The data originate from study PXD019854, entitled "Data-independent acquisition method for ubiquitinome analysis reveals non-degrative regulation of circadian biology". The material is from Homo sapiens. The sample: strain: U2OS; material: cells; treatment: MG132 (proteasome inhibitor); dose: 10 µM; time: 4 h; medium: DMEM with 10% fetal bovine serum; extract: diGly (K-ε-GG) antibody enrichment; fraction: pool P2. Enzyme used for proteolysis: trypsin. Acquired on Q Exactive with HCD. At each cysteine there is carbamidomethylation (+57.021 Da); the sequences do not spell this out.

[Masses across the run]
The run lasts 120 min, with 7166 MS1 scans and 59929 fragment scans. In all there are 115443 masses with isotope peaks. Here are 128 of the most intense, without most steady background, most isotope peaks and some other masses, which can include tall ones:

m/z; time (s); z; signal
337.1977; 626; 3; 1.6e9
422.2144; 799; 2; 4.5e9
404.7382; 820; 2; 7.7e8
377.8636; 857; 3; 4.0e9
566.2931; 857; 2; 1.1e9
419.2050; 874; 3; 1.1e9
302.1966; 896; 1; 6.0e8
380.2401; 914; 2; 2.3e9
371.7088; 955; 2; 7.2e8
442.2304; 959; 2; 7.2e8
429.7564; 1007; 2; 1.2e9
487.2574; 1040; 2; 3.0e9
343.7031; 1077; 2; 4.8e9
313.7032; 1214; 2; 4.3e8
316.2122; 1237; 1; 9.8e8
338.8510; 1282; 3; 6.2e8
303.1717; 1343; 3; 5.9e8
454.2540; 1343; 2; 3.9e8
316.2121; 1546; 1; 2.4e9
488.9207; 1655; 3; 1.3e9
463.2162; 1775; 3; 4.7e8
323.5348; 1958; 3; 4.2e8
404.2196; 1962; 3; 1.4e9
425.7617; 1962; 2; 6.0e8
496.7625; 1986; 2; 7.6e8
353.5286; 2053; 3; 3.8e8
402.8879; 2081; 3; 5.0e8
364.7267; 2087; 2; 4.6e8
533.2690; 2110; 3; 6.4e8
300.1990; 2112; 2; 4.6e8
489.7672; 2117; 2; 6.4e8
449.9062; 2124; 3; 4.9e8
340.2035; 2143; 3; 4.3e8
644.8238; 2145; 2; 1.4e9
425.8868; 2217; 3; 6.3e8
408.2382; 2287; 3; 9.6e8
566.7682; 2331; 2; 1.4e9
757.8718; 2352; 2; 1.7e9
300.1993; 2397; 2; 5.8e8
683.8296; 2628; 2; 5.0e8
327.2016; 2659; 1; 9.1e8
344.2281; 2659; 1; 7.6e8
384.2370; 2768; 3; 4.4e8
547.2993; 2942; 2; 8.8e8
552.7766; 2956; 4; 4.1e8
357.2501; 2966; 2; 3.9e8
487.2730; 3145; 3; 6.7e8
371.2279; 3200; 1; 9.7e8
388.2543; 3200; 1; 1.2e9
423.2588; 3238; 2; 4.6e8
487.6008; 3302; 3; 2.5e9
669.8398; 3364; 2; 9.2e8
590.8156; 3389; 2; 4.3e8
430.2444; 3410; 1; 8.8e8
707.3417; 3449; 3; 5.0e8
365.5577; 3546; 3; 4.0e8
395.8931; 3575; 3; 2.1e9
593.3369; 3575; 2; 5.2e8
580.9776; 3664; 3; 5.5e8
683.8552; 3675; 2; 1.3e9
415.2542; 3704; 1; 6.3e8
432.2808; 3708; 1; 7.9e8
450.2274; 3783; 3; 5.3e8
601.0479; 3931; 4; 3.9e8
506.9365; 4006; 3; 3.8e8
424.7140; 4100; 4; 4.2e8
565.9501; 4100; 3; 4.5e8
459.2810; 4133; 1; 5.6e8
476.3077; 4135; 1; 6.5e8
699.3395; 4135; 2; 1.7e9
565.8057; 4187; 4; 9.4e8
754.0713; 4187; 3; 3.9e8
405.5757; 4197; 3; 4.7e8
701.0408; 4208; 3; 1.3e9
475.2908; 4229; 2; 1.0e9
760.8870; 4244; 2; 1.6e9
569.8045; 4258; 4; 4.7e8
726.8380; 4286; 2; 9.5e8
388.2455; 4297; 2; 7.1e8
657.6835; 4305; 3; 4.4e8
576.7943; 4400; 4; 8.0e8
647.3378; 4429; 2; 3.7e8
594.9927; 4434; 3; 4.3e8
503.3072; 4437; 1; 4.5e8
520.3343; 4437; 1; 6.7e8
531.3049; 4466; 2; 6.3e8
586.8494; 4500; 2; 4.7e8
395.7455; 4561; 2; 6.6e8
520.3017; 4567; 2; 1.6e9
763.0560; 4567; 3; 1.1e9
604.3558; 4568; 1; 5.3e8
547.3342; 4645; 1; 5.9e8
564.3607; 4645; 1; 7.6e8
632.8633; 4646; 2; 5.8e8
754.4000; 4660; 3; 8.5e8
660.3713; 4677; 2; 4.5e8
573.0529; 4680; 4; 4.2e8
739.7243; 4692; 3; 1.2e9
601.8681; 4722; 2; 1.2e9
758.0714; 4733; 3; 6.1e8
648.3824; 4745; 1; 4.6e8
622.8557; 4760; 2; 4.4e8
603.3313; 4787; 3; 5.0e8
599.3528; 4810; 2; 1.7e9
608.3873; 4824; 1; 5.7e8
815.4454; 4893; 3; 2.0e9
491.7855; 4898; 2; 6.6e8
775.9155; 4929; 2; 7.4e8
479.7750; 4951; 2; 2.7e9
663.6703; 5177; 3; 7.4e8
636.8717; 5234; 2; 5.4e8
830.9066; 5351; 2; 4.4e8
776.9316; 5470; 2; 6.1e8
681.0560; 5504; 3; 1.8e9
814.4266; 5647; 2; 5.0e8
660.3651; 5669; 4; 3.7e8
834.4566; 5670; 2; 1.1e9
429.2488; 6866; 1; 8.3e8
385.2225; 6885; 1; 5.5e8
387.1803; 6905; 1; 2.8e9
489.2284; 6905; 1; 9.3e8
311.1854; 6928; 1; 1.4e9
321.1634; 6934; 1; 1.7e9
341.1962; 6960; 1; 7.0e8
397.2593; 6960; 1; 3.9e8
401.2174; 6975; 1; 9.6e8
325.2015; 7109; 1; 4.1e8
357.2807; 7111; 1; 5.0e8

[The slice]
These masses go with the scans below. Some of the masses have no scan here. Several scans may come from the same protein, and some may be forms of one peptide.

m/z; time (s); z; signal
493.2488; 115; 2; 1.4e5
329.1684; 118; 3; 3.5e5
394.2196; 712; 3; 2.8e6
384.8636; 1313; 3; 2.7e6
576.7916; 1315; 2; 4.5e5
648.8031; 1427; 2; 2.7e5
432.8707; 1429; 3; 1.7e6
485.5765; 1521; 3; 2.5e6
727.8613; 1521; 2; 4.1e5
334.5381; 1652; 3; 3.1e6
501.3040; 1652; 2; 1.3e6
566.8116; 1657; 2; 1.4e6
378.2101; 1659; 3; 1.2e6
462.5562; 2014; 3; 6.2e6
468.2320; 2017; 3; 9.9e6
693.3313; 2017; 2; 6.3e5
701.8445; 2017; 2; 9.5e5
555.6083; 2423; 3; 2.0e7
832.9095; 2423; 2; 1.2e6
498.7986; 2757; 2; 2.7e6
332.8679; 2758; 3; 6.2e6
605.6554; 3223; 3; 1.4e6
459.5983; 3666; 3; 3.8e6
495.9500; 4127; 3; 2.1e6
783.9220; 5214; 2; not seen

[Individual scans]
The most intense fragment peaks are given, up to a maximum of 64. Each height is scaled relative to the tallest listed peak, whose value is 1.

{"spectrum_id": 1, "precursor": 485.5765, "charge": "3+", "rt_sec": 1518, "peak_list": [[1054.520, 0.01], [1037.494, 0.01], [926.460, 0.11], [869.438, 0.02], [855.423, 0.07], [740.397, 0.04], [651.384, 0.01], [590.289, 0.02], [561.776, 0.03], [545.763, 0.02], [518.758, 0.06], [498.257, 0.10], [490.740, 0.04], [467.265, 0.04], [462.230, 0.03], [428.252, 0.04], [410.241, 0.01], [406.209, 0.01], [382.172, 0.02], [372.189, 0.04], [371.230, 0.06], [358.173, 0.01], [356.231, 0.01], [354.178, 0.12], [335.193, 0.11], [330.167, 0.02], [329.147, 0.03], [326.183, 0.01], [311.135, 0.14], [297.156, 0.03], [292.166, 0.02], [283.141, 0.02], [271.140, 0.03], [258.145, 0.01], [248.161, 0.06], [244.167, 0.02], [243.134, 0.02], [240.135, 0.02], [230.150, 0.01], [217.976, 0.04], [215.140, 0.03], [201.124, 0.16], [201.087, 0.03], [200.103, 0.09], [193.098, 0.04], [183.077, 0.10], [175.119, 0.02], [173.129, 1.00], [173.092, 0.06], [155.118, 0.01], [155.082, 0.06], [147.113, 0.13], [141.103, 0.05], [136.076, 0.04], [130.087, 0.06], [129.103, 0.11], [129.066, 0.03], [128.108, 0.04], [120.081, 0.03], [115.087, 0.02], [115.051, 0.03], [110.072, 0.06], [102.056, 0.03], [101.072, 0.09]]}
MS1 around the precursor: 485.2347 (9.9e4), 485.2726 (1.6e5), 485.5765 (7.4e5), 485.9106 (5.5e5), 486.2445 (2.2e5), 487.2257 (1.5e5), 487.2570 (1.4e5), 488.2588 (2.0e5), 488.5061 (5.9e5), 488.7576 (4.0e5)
Annotation: 147.113 y1, 248.161 y2, 335.193 y3, 498.257 y4, 740.397 y5, 855.423 y6, 926.460 y7, 1054.520 y8, 201.124 b2, 330.167 b3, 129.103 y1-H2O, 130.087 y1-NH3, 230.150 y2-H2O, 1037.494 y8-NH3, 518.758 y8-H2O^2+, 173.129 a2, 173.092 internal EA-CO, 183.077 internal EA-H2O, 200.103 internal AQ, 201.087 internal EA, 215.140 internal LE-CO, 243.134 internal LE, 271.140 internal AQA, 311.135 internal EAQ-H2O, 329.147 internal EAQ, 358.173 internal DK[GG], 406.209 internal K[GG]Y, 101.072 Q immonium, 102.056 E immonium, 136.076 Y immonium
Top candidate: SLEAQADK[GG]YSTK
Chance of being right: 99%

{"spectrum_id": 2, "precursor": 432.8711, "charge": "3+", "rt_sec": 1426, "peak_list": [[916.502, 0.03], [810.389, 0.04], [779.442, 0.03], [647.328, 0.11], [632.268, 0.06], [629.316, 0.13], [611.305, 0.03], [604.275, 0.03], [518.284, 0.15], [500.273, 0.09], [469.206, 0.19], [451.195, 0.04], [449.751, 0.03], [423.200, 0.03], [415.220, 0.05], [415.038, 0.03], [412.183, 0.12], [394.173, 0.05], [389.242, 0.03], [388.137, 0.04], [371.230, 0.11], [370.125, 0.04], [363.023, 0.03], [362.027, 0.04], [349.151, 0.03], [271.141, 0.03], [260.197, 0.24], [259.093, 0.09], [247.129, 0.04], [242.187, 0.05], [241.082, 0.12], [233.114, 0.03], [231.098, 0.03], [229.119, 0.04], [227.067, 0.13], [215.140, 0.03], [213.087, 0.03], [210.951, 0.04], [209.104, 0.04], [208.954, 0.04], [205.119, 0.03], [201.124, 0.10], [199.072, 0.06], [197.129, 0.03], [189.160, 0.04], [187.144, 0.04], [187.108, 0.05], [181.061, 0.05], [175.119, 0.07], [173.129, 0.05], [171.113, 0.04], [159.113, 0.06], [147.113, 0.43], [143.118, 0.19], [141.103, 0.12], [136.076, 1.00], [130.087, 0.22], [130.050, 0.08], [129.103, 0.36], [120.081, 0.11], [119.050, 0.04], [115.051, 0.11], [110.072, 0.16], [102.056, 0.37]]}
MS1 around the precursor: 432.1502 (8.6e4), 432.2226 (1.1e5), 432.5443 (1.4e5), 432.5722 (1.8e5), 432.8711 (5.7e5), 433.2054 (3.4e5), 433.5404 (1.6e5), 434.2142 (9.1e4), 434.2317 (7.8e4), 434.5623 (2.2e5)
Annotation: 147.113 y1, 260.197 y2, 389.242 y3, 518.284 y4, 647.328 y5, 810.389 y6, 129.103 y1-H2O, 130.087 y1-NH3, 242.187 y2-H2O, 371.230 y3-H2O, 500.273 y4-H2O, 629.316 y5-H2O, 227.067 b2-H2O, 469.206 b3-H2O, 632.268 b4-H2O, 102.056 a1, 231.098 internal EE-CO, 241.082 internal EE-H2O, 259.093 internal EE, 370.125 internal EEE-H2O, 388.137 internal EEE, 136.076 Y immonium
Top candidate: EDK[GG]YEEEIK
Chance of being right: 99%

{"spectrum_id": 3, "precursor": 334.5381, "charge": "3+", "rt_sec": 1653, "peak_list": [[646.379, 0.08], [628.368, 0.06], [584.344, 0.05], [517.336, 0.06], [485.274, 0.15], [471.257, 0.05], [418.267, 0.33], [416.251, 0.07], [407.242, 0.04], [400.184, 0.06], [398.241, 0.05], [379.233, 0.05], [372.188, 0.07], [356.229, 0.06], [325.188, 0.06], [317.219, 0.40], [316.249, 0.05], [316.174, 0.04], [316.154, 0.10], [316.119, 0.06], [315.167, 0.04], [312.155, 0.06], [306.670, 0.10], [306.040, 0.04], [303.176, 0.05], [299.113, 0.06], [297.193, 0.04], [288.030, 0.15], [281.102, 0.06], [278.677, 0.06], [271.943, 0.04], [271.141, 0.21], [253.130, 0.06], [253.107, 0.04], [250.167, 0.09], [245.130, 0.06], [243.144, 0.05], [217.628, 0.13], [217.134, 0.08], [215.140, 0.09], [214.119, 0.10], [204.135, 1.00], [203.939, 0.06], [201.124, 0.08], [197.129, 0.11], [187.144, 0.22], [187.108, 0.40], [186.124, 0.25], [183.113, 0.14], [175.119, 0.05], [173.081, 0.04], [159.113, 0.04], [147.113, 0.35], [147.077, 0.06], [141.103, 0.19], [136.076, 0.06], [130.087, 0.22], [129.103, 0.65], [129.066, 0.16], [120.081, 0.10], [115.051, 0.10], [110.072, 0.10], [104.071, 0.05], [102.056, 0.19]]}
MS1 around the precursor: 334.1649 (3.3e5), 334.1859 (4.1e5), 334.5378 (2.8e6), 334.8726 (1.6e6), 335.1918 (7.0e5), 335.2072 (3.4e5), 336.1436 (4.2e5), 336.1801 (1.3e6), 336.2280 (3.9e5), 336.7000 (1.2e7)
Annotation: 147.113 y1, 204.135 y2, 317.219 y3, 159.113 y3^2+, 418.267 y4, 517.336 y5, 646.379 y6, 356.229 b2, 485.274 b3, 584.344 b4, 129.103 y1-H2O, 130.087 y1-NH3, 186.124 y2-H2O, 187.108 y2-NH3, 201.124 y4-NH3^2+, 250.167 y5-H2O^2+, 628.368 y6-H2O, 187.144 internal TL-CO, 197.129 internal TL-H2O, 215.140 internal TL, 372.188 internal K[GG]E, 471.257 internal K[GG]EV, 102.056 E immonium
Top candidate: IK[GG]EVTLGK
Chance of being right: 99%

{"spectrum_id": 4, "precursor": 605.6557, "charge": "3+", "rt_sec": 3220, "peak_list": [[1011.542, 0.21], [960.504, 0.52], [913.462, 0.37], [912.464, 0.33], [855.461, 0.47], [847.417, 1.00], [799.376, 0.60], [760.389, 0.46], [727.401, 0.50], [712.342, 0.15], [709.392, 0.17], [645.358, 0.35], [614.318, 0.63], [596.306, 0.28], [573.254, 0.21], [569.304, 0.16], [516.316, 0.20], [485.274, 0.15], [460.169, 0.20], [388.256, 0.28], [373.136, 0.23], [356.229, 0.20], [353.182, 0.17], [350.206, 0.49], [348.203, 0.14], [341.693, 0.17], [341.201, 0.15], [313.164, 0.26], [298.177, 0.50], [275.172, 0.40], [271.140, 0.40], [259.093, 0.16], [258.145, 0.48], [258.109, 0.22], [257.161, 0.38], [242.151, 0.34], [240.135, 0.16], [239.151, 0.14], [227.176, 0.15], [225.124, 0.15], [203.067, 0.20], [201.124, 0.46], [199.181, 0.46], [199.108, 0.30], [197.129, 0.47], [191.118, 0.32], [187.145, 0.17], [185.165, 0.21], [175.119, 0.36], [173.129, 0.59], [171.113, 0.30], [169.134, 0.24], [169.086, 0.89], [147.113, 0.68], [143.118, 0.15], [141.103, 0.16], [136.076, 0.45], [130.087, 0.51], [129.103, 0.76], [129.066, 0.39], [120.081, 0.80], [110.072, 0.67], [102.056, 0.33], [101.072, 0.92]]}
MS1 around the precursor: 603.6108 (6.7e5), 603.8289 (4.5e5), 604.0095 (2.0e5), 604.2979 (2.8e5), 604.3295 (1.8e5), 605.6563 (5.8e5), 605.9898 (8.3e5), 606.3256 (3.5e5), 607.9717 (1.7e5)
Annotation: 147.113 y1, 275.172 y2, 388.256 y3, 516.316 y4, 645.358 y5, 760.389 y6, 847.417 y7, 960.504 y8, 356.229 b2, 485.274 b3, 614.318 b4, 727.401 b5, 855.461 b6, 129.103 y1-H2O, 130.087 y1-NH3, 257.161 y2-H2O, 258.145 y2-NH3, 596.306 b4-H2O, 709.392 b5-H2O, 373.136 internal DEQ, 460.169 internal SDEQ, 101.072 Q immonium, 102.056 E immonium
Top candidate: LK[GG]EELQLSDEQLQK
Chance of being right: 99%

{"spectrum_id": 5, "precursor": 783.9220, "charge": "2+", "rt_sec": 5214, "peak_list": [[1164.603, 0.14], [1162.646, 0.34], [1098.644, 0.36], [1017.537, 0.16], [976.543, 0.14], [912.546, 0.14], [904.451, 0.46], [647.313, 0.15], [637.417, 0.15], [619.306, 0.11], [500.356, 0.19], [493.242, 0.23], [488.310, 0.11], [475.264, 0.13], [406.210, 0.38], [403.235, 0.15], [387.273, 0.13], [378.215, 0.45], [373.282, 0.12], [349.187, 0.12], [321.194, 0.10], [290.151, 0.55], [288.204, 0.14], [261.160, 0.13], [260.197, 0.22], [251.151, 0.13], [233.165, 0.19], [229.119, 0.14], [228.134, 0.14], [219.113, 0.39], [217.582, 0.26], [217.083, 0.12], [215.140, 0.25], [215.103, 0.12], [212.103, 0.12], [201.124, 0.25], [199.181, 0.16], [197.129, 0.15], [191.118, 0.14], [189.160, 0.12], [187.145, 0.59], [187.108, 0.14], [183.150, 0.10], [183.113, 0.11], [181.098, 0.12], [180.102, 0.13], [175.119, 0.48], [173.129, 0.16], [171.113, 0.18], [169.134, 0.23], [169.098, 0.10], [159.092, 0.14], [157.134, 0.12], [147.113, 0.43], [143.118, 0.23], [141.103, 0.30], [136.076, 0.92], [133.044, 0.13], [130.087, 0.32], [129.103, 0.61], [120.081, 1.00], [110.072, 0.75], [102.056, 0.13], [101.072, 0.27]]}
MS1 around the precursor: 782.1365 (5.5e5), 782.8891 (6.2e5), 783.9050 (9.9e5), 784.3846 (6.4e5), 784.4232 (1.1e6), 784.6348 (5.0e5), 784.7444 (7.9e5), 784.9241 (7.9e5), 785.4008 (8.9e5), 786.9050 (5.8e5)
Annotation: 175.119 y1, 475.264 y4, 647.313 y6, 904.451 y9, 1017.537 y10, 1164.603 y11, 219.113 b2, 290.151 b3, 403.235 b4, 191.118 a2, 101.072 Q immonium, 120.081 F immonium
Top candidate: AFAIFIGSLGDQATR
Chance of being right: 99%

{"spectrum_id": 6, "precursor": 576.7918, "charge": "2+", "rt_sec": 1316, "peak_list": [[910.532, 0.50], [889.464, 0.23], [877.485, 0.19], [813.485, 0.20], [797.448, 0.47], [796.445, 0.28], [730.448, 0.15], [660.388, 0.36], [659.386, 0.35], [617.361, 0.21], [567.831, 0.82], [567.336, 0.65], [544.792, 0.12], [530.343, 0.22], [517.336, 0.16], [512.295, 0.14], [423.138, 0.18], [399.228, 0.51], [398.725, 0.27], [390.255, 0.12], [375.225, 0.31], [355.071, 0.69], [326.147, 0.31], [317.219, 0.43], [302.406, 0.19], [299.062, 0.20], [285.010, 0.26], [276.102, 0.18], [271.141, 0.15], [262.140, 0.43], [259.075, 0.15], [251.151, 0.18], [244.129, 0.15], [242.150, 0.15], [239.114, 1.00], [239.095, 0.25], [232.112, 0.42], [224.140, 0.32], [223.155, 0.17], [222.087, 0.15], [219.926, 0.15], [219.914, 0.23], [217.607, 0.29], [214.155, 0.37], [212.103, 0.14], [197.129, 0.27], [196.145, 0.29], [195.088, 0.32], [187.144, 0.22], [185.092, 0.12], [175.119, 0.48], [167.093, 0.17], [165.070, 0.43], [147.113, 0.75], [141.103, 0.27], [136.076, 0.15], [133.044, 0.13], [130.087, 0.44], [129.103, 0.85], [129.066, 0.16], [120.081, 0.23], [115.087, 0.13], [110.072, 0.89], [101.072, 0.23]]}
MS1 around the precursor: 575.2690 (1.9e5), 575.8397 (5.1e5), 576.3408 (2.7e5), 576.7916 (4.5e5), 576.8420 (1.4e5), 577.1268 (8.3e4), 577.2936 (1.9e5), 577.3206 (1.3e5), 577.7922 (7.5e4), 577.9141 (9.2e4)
Annotation: 147.113 y1, 262.140 y2, 375.225 y3, 617.361 y4, 730.448 y5, 877.485 y6, 276.102 b2, 423.138 b3, 129.103 y1-H2O, 130.087 y1-NH3, 244.129 y2-H2O, 813.485 y6-CH4SO, 212.103 b2-CH4SO, 259.075 b2-NH3, 544.792 parent-CH4SO^2+, 101.072 Q immonium
Top candidate: M[Oxidation]QM[Oxidation]LK[GG]LDK
Chance of being right: 99%

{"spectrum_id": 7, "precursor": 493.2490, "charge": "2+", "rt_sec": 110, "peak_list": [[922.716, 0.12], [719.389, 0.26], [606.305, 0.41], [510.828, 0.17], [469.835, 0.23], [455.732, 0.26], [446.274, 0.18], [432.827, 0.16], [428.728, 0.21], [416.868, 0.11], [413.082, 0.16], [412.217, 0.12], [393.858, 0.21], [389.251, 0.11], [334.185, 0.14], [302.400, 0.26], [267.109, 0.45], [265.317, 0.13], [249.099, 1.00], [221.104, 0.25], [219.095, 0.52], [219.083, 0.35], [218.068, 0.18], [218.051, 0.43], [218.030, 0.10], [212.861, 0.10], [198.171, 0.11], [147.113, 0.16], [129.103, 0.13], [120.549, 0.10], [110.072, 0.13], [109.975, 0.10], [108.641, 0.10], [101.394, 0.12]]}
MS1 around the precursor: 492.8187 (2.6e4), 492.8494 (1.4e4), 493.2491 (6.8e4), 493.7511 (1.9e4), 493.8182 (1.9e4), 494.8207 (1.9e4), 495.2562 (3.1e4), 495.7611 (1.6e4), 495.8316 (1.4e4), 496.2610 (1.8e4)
Annotation: 147.113 y1, 389.251 y2, 446.274 y3, 606.305 y4, 719.389 y5, 428.728 y6^2+, 267.109 b2, 129.103 y1-H2O, 249.099 b2-H2O, 110.072 H immonium
Top candidate: EHICGK[GG]K
Chance of being right: 98%

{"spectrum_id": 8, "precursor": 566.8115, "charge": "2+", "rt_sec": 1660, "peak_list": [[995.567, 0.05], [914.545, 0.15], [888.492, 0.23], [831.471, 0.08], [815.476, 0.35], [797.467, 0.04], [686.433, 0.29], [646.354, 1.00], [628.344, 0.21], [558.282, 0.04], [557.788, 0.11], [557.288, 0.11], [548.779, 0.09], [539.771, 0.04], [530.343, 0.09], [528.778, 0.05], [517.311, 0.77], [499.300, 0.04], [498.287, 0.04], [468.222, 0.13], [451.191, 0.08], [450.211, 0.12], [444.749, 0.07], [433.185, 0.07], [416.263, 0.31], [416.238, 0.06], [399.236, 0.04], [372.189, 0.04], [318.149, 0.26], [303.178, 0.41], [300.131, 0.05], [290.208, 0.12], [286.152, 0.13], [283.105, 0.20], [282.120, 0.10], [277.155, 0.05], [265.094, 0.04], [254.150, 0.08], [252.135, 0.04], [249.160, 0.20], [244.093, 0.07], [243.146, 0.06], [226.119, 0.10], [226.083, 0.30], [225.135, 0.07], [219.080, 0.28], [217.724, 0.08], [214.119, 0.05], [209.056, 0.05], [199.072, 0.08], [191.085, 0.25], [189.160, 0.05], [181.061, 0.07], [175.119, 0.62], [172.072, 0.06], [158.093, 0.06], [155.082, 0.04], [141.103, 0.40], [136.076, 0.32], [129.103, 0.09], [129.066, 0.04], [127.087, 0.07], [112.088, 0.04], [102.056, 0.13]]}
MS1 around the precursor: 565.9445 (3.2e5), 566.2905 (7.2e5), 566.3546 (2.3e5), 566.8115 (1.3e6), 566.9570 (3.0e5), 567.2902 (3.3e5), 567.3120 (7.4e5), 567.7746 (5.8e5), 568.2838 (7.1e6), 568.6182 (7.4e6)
Annotation: 175.119 y1, 530.343 y3, 686.433 y5, 815.476 y6, 914.545 y7, 219.080 b2, 318.149 b3, 158.093 y1-NH3, 797.467 y6-H2O, 399.236 y6-H2O^2+, 155.082 b2-CH4SO, 254.150 b3-CH4SO, 191.085 a2, 102.056 E immonium, 112.088 R-NH3 immonium
Top candidate: M[Oxidation]AVEGVLK[GG]R
Chance of being right: 99%

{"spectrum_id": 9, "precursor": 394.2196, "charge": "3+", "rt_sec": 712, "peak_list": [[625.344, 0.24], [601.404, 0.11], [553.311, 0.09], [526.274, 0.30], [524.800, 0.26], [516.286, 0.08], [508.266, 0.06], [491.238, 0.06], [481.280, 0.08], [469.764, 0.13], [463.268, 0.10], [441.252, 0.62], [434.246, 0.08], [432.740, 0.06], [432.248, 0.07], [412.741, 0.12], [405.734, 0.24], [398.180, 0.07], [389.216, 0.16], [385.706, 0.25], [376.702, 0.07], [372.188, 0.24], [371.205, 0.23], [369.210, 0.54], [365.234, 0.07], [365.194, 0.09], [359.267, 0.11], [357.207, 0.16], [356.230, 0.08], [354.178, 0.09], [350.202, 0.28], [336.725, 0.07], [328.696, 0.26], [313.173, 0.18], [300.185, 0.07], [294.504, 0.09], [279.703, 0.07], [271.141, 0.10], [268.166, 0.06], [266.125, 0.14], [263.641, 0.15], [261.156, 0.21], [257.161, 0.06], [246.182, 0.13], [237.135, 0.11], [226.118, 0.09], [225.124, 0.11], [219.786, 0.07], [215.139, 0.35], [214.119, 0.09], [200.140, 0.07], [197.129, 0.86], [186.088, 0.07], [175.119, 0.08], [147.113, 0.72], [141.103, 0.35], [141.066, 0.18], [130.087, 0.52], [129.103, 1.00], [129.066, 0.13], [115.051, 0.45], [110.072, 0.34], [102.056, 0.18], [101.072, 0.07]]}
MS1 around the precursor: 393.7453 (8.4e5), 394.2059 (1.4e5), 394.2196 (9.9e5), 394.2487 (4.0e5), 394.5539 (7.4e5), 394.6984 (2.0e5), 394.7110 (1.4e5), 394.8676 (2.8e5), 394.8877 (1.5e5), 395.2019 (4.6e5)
Annotation: 147.113 y1, 261.156 y2, 389.216 y3, 526.274 y4, 263.641 y4^2+, 625.344 y5, 313.173 y5^2+, 434.246 y6^2+, 469.764 y7^2+, 129.103 y1-H2O, 130.087 y1-NH3, 371.205 y3-H2O, 372.188 y3-NH3, 508.266 y4-H2O, 225.124 b2-H2O, 102.056 a1, 215.139 a2, 365.194 internal VHQ, 101.072 Q immonium, 110.072 H immonium
Top candidate: ELAK[GG]VHQNK
Chance of being right: 99%

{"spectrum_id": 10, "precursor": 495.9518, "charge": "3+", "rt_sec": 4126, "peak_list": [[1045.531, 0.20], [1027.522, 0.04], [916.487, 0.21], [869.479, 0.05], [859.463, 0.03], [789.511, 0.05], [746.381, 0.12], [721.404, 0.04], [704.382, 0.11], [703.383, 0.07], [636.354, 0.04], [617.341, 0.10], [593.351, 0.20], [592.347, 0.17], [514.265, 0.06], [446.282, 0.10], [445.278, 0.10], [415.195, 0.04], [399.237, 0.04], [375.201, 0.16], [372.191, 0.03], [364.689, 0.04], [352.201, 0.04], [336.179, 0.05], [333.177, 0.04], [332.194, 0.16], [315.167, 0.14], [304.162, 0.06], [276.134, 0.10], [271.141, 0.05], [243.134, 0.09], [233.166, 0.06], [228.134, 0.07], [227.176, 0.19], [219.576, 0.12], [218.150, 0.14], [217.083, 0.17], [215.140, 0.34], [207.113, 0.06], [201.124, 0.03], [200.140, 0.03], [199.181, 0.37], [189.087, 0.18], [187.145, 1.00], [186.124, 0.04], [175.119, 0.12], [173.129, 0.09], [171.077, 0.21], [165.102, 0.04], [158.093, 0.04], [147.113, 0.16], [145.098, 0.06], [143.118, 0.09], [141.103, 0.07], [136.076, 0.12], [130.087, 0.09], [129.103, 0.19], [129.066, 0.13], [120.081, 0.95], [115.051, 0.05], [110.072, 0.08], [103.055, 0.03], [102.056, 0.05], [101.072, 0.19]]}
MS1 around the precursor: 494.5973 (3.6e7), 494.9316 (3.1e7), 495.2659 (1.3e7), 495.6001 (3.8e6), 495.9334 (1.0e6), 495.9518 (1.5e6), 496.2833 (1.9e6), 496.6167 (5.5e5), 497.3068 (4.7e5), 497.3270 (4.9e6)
Annotation: 175.119 y1, 304.162 y2, 375.201 y3, 617.341 y4, 746.381 y5, 859.463 y6, 916.487 y7, 1045.531 y8, 636.354 y10^2+, 215.140 b2, 158.093 y1-NH3, 364.689 y5-H2O^2+, 1027.522 y8-H2O, 514.265 y8-H2O^2+, 187.145 a2, 102.056 E immonium
Top candidate: TLILEGLEK[GG]AER
Chance of being right: 90%

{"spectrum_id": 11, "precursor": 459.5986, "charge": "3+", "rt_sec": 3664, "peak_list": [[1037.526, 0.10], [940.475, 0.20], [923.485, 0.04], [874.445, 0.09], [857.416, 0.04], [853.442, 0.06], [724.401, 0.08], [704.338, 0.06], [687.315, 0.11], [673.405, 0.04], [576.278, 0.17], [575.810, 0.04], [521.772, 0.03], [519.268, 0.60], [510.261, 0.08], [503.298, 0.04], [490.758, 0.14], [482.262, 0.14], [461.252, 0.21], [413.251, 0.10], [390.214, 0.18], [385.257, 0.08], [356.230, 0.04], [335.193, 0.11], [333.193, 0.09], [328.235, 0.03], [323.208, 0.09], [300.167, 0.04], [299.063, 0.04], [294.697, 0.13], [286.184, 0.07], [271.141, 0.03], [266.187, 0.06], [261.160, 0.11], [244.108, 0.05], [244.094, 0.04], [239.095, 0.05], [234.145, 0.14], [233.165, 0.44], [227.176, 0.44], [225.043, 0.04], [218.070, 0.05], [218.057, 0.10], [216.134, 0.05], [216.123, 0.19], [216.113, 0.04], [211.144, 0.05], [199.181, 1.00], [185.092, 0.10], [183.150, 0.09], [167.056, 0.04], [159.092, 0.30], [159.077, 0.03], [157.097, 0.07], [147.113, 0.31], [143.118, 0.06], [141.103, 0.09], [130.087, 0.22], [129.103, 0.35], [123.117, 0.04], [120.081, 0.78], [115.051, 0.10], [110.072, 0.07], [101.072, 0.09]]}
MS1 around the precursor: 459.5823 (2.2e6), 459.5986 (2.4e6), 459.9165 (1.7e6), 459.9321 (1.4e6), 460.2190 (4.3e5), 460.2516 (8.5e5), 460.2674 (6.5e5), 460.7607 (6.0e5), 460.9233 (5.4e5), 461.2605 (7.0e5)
Annotation: 147.113 y1, 234.145 y2, 335.193 y3, 482.262 y4, 724.401 y5, 853.442 y6, 940.475 y7, 1037.526 y8, 519.268 y8^2+, 575.810 y9^2+, 227.176 b2, 129.103 y1-H2O, 130.087 y1-NH3, 216.134 y2-H2O, 510.261 y8-H2O^2+, 199.181 a2, 157.097 internal PS-CO, 183.150 internal LP-CO, 185.092 internal PS, 211.144 internal LP, 390.214 internal K[GG]F, 120.081 F immonium
Top candidate: LILPSEK[GG]FTSK
Chance of being right: 99%

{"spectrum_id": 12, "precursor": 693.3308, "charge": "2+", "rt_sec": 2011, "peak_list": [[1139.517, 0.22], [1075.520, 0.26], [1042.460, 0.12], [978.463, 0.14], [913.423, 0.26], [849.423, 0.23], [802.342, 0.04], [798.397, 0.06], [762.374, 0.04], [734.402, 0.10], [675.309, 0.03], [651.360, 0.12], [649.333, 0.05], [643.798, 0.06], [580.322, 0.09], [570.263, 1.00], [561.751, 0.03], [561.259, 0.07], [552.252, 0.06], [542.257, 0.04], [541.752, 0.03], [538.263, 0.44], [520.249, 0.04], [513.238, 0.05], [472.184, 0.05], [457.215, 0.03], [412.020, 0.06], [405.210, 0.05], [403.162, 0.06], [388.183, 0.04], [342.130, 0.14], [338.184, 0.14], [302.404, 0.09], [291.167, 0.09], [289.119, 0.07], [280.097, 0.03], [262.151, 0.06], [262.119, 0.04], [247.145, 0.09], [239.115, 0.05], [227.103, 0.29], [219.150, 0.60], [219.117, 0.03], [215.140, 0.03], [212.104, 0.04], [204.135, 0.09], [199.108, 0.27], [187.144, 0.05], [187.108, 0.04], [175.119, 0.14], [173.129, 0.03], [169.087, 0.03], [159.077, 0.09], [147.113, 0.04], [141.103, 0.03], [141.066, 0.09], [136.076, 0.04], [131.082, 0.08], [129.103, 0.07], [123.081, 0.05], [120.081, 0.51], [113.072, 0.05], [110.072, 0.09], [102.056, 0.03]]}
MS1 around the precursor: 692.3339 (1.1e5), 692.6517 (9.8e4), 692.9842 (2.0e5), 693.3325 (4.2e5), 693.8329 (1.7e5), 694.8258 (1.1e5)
Annotation: 175.119 y1, 338.184 y2, 580.322 y3, 651.360 y4, 798.397 y5, 913.423 y6, 457.215 y6^2+, 1042.460 y7, 1139.517 y8, 570.263 y8^2+, 643.798 y9^2+, 247.145 b2, 734.402 y5-CH4SO, 849.423 y6-CH4SO, 978.463 y7-CH4SO, 1075.520 y8-CH4SO, 538.263 y8-CH4SO^2+, 561.259 y8-H2O^2+, 561.751 y8-NH3^2+, 219.150 a2, 199.108 internal PE-CO, 227.103 internal PE, 342.130 internal PED, 802.342 internal PEDM[Oxidation]AK[GG], 102.056 E immonium, 120.081 F immonium, 136.076 Y immonium
Top candidate: VFPEDM[Oxidation]AK[GG]YR
Chance of being right: 99%

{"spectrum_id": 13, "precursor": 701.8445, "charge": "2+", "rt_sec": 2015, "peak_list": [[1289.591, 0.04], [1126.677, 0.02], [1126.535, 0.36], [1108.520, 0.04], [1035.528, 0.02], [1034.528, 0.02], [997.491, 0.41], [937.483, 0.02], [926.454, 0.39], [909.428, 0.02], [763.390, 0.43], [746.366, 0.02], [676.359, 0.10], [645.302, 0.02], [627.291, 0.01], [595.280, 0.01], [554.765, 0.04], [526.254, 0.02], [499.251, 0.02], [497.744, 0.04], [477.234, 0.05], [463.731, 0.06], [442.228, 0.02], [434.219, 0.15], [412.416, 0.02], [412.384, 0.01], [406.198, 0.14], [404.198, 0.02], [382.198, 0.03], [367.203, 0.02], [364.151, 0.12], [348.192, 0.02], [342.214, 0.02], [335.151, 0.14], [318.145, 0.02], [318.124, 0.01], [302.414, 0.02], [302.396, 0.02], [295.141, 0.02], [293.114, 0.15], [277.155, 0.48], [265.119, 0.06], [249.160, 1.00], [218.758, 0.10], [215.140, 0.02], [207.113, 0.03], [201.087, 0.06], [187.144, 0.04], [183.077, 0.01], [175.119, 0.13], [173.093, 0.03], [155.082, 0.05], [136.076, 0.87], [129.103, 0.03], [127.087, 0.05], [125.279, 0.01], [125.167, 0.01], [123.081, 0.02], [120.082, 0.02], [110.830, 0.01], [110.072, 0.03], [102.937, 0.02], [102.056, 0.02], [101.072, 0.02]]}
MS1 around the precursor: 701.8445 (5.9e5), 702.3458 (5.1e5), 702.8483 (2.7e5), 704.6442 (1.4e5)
Annotation: 175.119 y1, 335.151 y2, 434.219 y3, 676.359 y4, 763.390 y5, 382.198 y5^2+, 926.454 y6, 463.731 y6^2+, 997.491 y7, 499.251 y7^2+, 1126.535 y8, 1289.591 y9, 645.302 y9^2+, 277.155 b2, 406.198 b3, 477.234 b4, 318.124 y2-NH3, 746.366 y5-NH3, 909.428 y6-NH3, 1108.520 y8-H2O, 554.765 y8-H2O^2+, 526.254 b8-NH3^2+, 249.160 a2, 173.093 internal EA-CO, 183.077 internal EA-H2O, 201.087 internal EA, 265.119 internal YE-CO, 293.114 internal YE, 342.214 internal K[GG]V, 364.151 internal YEA, 102.056 E immonium, 136.076 Y immonium
Top candidate: LYEAYSK[GG]VCR
Chance of being right: 99%

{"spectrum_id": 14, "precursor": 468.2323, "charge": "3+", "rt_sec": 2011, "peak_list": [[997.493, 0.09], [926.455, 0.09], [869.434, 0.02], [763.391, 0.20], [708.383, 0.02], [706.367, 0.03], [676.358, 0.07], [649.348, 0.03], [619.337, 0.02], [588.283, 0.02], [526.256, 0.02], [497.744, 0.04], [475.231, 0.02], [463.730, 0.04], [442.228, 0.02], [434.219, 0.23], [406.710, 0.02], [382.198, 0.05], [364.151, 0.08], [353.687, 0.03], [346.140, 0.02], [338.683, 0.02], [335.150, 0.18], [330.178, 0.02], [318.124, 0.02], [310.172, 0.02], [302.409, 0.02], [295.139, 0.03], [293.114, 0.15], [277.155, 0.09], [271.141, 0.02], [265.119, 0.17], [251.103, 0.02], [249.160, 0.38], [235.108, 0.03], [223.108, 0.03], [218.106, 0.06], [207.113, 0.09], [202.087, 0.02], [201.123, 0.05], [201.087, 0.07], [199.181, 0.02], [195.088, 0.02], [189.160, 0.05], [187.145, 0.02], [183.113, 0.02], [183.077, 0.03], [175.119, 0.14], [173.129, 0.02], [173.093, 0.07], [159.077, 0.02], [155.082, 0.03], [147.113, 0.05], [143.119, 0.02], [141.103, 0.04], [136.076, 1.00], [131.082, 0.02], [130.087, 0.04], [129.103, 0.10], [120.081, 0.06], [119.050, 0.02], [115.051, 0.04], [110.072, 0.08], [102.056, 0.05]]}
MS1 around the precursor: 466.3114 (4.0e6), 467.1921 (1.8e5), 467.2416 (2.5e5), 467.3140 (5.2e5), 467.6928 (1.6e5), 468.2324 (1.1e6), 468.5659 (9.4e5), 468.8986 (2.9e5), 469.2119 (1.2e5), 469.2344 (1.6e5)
Same neutral mass as scan 13, in a different charge state and at about the same time. Recurring here: that scan's y2, y3, y4, y5, y5^2+, y6, y6^2+ and y7.
Annotation: 175.119 y1, 335.150 y2, 434.219 y3, 676.358 y4, 338.683 y4^2+, 763.391 y5, 382.198 y5^2+, 926.455 y6, 463.730 y6^2+, 997.493 y7, 277.155 b2, 318.124 y2-NH3, 526.256 b8-NH3^2+, 249.160 a2, 173.093 internal EA-CO, 183.077 internal EA-H2O, 201.087 internal EA, 207.113 internal AY-CO, 223.108 internal YS-CO, 235.108 internal AY, 251.103 internal YS, 265.119 internal YE-CO, 293.114 internal YE, 330.178 internal SK[GG], 346.140 internal YEA-H2O, 364.151 internal YEA, 102.056 E immonium, 136.076 Y immonium
Top candidate: LYEAYSK[GG]VCR
Chance of being right: 99%

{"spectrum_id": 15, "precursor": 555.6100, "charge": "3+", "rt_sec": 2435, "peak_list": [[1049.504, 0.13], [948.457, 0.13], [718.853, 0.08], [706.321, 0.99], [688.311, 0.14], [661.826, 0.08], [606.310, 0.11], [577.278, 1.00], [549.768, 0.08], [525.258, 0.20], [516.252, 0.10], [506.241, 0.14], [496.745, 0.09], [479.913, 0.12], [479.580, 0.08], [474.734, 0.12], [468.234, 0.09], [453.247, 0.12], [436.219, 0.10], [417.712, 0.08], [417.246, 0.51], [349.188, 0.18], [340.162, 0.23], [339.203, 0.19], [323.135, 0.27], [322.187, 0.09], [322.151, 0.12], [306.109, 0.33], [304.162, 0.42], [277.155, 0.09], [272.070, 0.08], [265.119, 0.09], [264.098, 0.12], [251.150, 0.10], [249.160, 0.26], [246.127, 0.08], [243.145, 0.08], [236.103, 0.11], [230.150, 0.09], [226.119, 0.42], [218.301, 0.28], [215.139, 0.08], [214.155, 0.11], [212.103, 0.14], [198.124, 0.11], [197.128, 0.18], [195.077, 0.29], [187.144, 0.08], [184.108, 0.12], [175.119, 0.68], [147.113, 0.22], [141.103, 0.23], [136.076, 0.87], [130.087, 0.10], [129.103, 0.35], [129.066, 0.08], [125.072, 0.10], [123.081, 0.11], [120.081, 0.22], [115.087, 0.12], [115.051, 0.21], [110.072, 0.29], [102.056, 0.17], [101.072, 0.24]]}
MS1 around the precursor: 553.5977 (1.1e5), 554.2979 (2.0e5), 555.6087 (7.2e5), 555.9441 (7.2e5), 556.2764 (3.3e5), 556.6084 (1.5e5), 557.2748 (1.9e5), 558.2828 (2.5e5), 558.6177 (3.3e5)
Annotation: 175.119 y1, 304.162 y2, 417.246 y3, 577.278 y4, 706.321 y5, 948.457 y6, 474.734 y6^2+, 1049.504 y7, 525.258 y7^2+, 212.103 b2, 340.162 b3, 453.247 b4, 688.311 y5-H2O, 516.252 y7-H2O^2+, 718.853 y10-NH3^2+, 195.077 b2-NH3, 322.151 b3-H2O, 323.135 b3-NH3, 436.219 b4-NH3, 184.108 a2, 198.124 internal PQ-CO, 226.119 internal PQ, 249.160 internal LY-CO, 265.119 internal YT, 277.155 internal LY, 339.203 internal PQL, 101.072 Q immonium, 102.056 E immonium, 136.076 Y immonium
Top candidate: NPQLYTK[GG]ECLER
Chance of being right: 99%

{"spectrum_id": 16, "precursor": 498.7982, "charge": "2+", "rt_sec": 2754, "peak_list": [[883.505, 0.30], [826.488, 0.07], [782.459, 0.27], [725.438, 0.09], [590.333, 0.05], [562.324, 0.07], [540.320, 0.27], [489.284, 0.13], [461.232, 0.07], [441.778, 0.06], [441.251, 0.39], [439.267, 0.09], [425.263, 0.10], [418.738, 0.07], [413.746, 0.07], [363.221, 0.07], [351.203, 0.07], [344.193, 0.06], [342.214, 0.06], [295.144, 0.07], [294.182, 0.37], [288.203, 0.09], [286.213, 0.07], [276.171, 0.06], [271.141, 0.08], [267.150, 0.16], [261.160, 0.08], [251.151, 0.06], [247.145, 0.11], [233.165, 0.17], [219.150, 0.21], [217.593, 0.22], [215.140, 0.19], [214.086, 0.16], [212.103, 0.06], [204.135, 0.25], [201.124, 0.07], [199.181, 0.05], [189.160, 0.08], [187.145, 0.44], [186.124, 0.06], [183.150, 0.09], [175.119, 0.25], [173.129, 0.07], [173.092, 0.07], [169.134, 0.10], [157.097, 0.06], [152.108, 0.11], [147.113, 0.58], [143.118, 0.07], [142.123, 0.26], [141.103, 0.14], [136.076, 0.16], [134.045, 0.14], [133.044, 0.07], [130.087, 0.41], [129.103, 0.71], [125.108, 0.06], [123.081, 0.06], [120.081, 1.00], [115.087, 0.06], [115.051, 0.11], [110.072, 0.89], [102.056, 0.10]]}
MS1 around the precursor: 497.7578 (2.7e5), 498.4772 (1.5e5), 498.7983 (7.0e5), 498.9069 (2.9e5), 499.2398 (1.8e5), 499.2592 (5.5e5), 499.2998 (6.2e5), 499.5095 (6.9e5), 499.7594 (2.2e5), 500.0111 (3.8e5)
Annotation: 147.113 y1, 294.182 y2, 441.251 y3, 540.320 y4, 782.459 y5, 883.505 y6, 215.140 b2, 129.103 y1-H2O, 130.087 y1-NH3, 276.171 y2-H2O, 439.267 b3-H2O, 187.145 a2, 489.284 internal K[GG]VF, 590.333 internal TK[GG]VF, 120.081 F immonium
Top candidate: LTK[GG]VFFK
Chance of being right: 90%
Next best: ITK[GG]VFFK (confidence 10%)
I/L variants: identical fragment masses.

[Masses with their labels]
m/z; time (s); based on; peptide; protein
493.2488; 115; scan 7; EHICGK[GG]K; CDC6
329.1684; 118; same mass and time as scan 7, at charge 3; EHICGK[GG]K; CDC6
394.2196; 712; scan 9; ELAK[GG]VHQNK; CDC6
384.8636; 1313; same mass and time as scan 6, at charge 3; M[Oxidation]QM[Oxidation]LK[GG]LDK; TPM2 (or a close relative)
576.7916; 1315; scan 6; M[Oxidation]QM[Oxidation]LK[GG]LDK; TPM2 (or a close relative)
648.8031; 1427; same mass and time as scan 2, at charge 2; EDK[GG]YEEEIK; TPM2 (or a close relative)
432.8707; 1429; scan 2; EDK[GG]YEEEIK; TPM2 (or a close relative)
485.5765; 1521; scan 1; SLEAQADK[GG]YSTK; TPM2
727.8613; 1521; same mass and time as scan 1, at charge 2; SLEAQADK[GG]YSTK; TPM2
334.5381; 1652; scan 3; IK[GG]EVTLGK; CDC6
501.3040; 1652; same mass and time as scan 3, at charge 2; IK[GG]EVTLGK; CDC6
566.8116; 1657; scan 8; M[Oxidation]AVEGVLK[GG]R; VWA8
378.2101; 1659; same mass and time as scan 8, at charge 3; M[Oxidation]AVEGVLK[GG]R; VWA8
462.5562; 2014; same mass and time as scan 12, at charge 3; VFPEDM[Oxidation]AK[GG]YR; MED10
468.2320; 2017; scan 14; LYEAYSK[GG]VCR; CDC6
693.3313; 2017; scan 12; VFPEDM[Oxidation]AK[GG]YR; MED10
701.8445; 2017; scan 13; LYEAYSK[GG]VCR; CDC6
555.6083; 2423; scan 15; NPQLYTK[GG]ECLER; MED10
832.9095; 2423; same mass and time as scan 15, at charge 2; NPQLYTK[GG]ECLER; MED10
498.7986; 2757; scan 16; LTK[GG]VFFK; CDC6 (or a close relative)
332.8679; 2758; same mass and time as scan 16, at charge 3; LTK[GG]VFFK; CDC6 (or a close relative)
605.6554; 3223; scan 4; LK[GG]EELQLSDEQLQK; VWA8
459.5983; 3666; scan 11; LILPSEK[GG]FTSK; VWA8
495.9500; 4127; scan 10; TLILEGLEK[GG]AER; VWA8
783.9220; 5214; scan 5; AFAIFIGSLGDQATR; VWA8

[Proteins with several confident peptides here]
- Scans 1, 2 and 6: 3 peptides of Tropomyosin beta chain (TPM2, P07951). These scans cover residues 8-15 and 206-226 of its 284 residues. 2 of the peptides could also come from a close relative.
- Scans 3, 7, 9, 13, 14 and 16: 5 peptides of Cell division control protein 6 homolog (CDC6, Q99741). These scans cover residues 111-119, 188-194, 477-494 and 529-535 of its 560 residues. 1 of the peptides could also come from a close relative.
- Scans 4, 5, 8, 10 and 11: 5 peptides of von Willebrand factor A domain-containing protein 8 (VWA8, A3KMH1). These scans cover residues 172-183, 353-361, 553-566, 1205-1215 and 1856-1870 of its 1905 residues.
- Scans 12 and 15: 2 peptides of Mediator of RNA polymerase II transcription subunit 10 (MED10, Q9BTT4). These scans cover residues 76-87 and 116-125 of its 135 residues.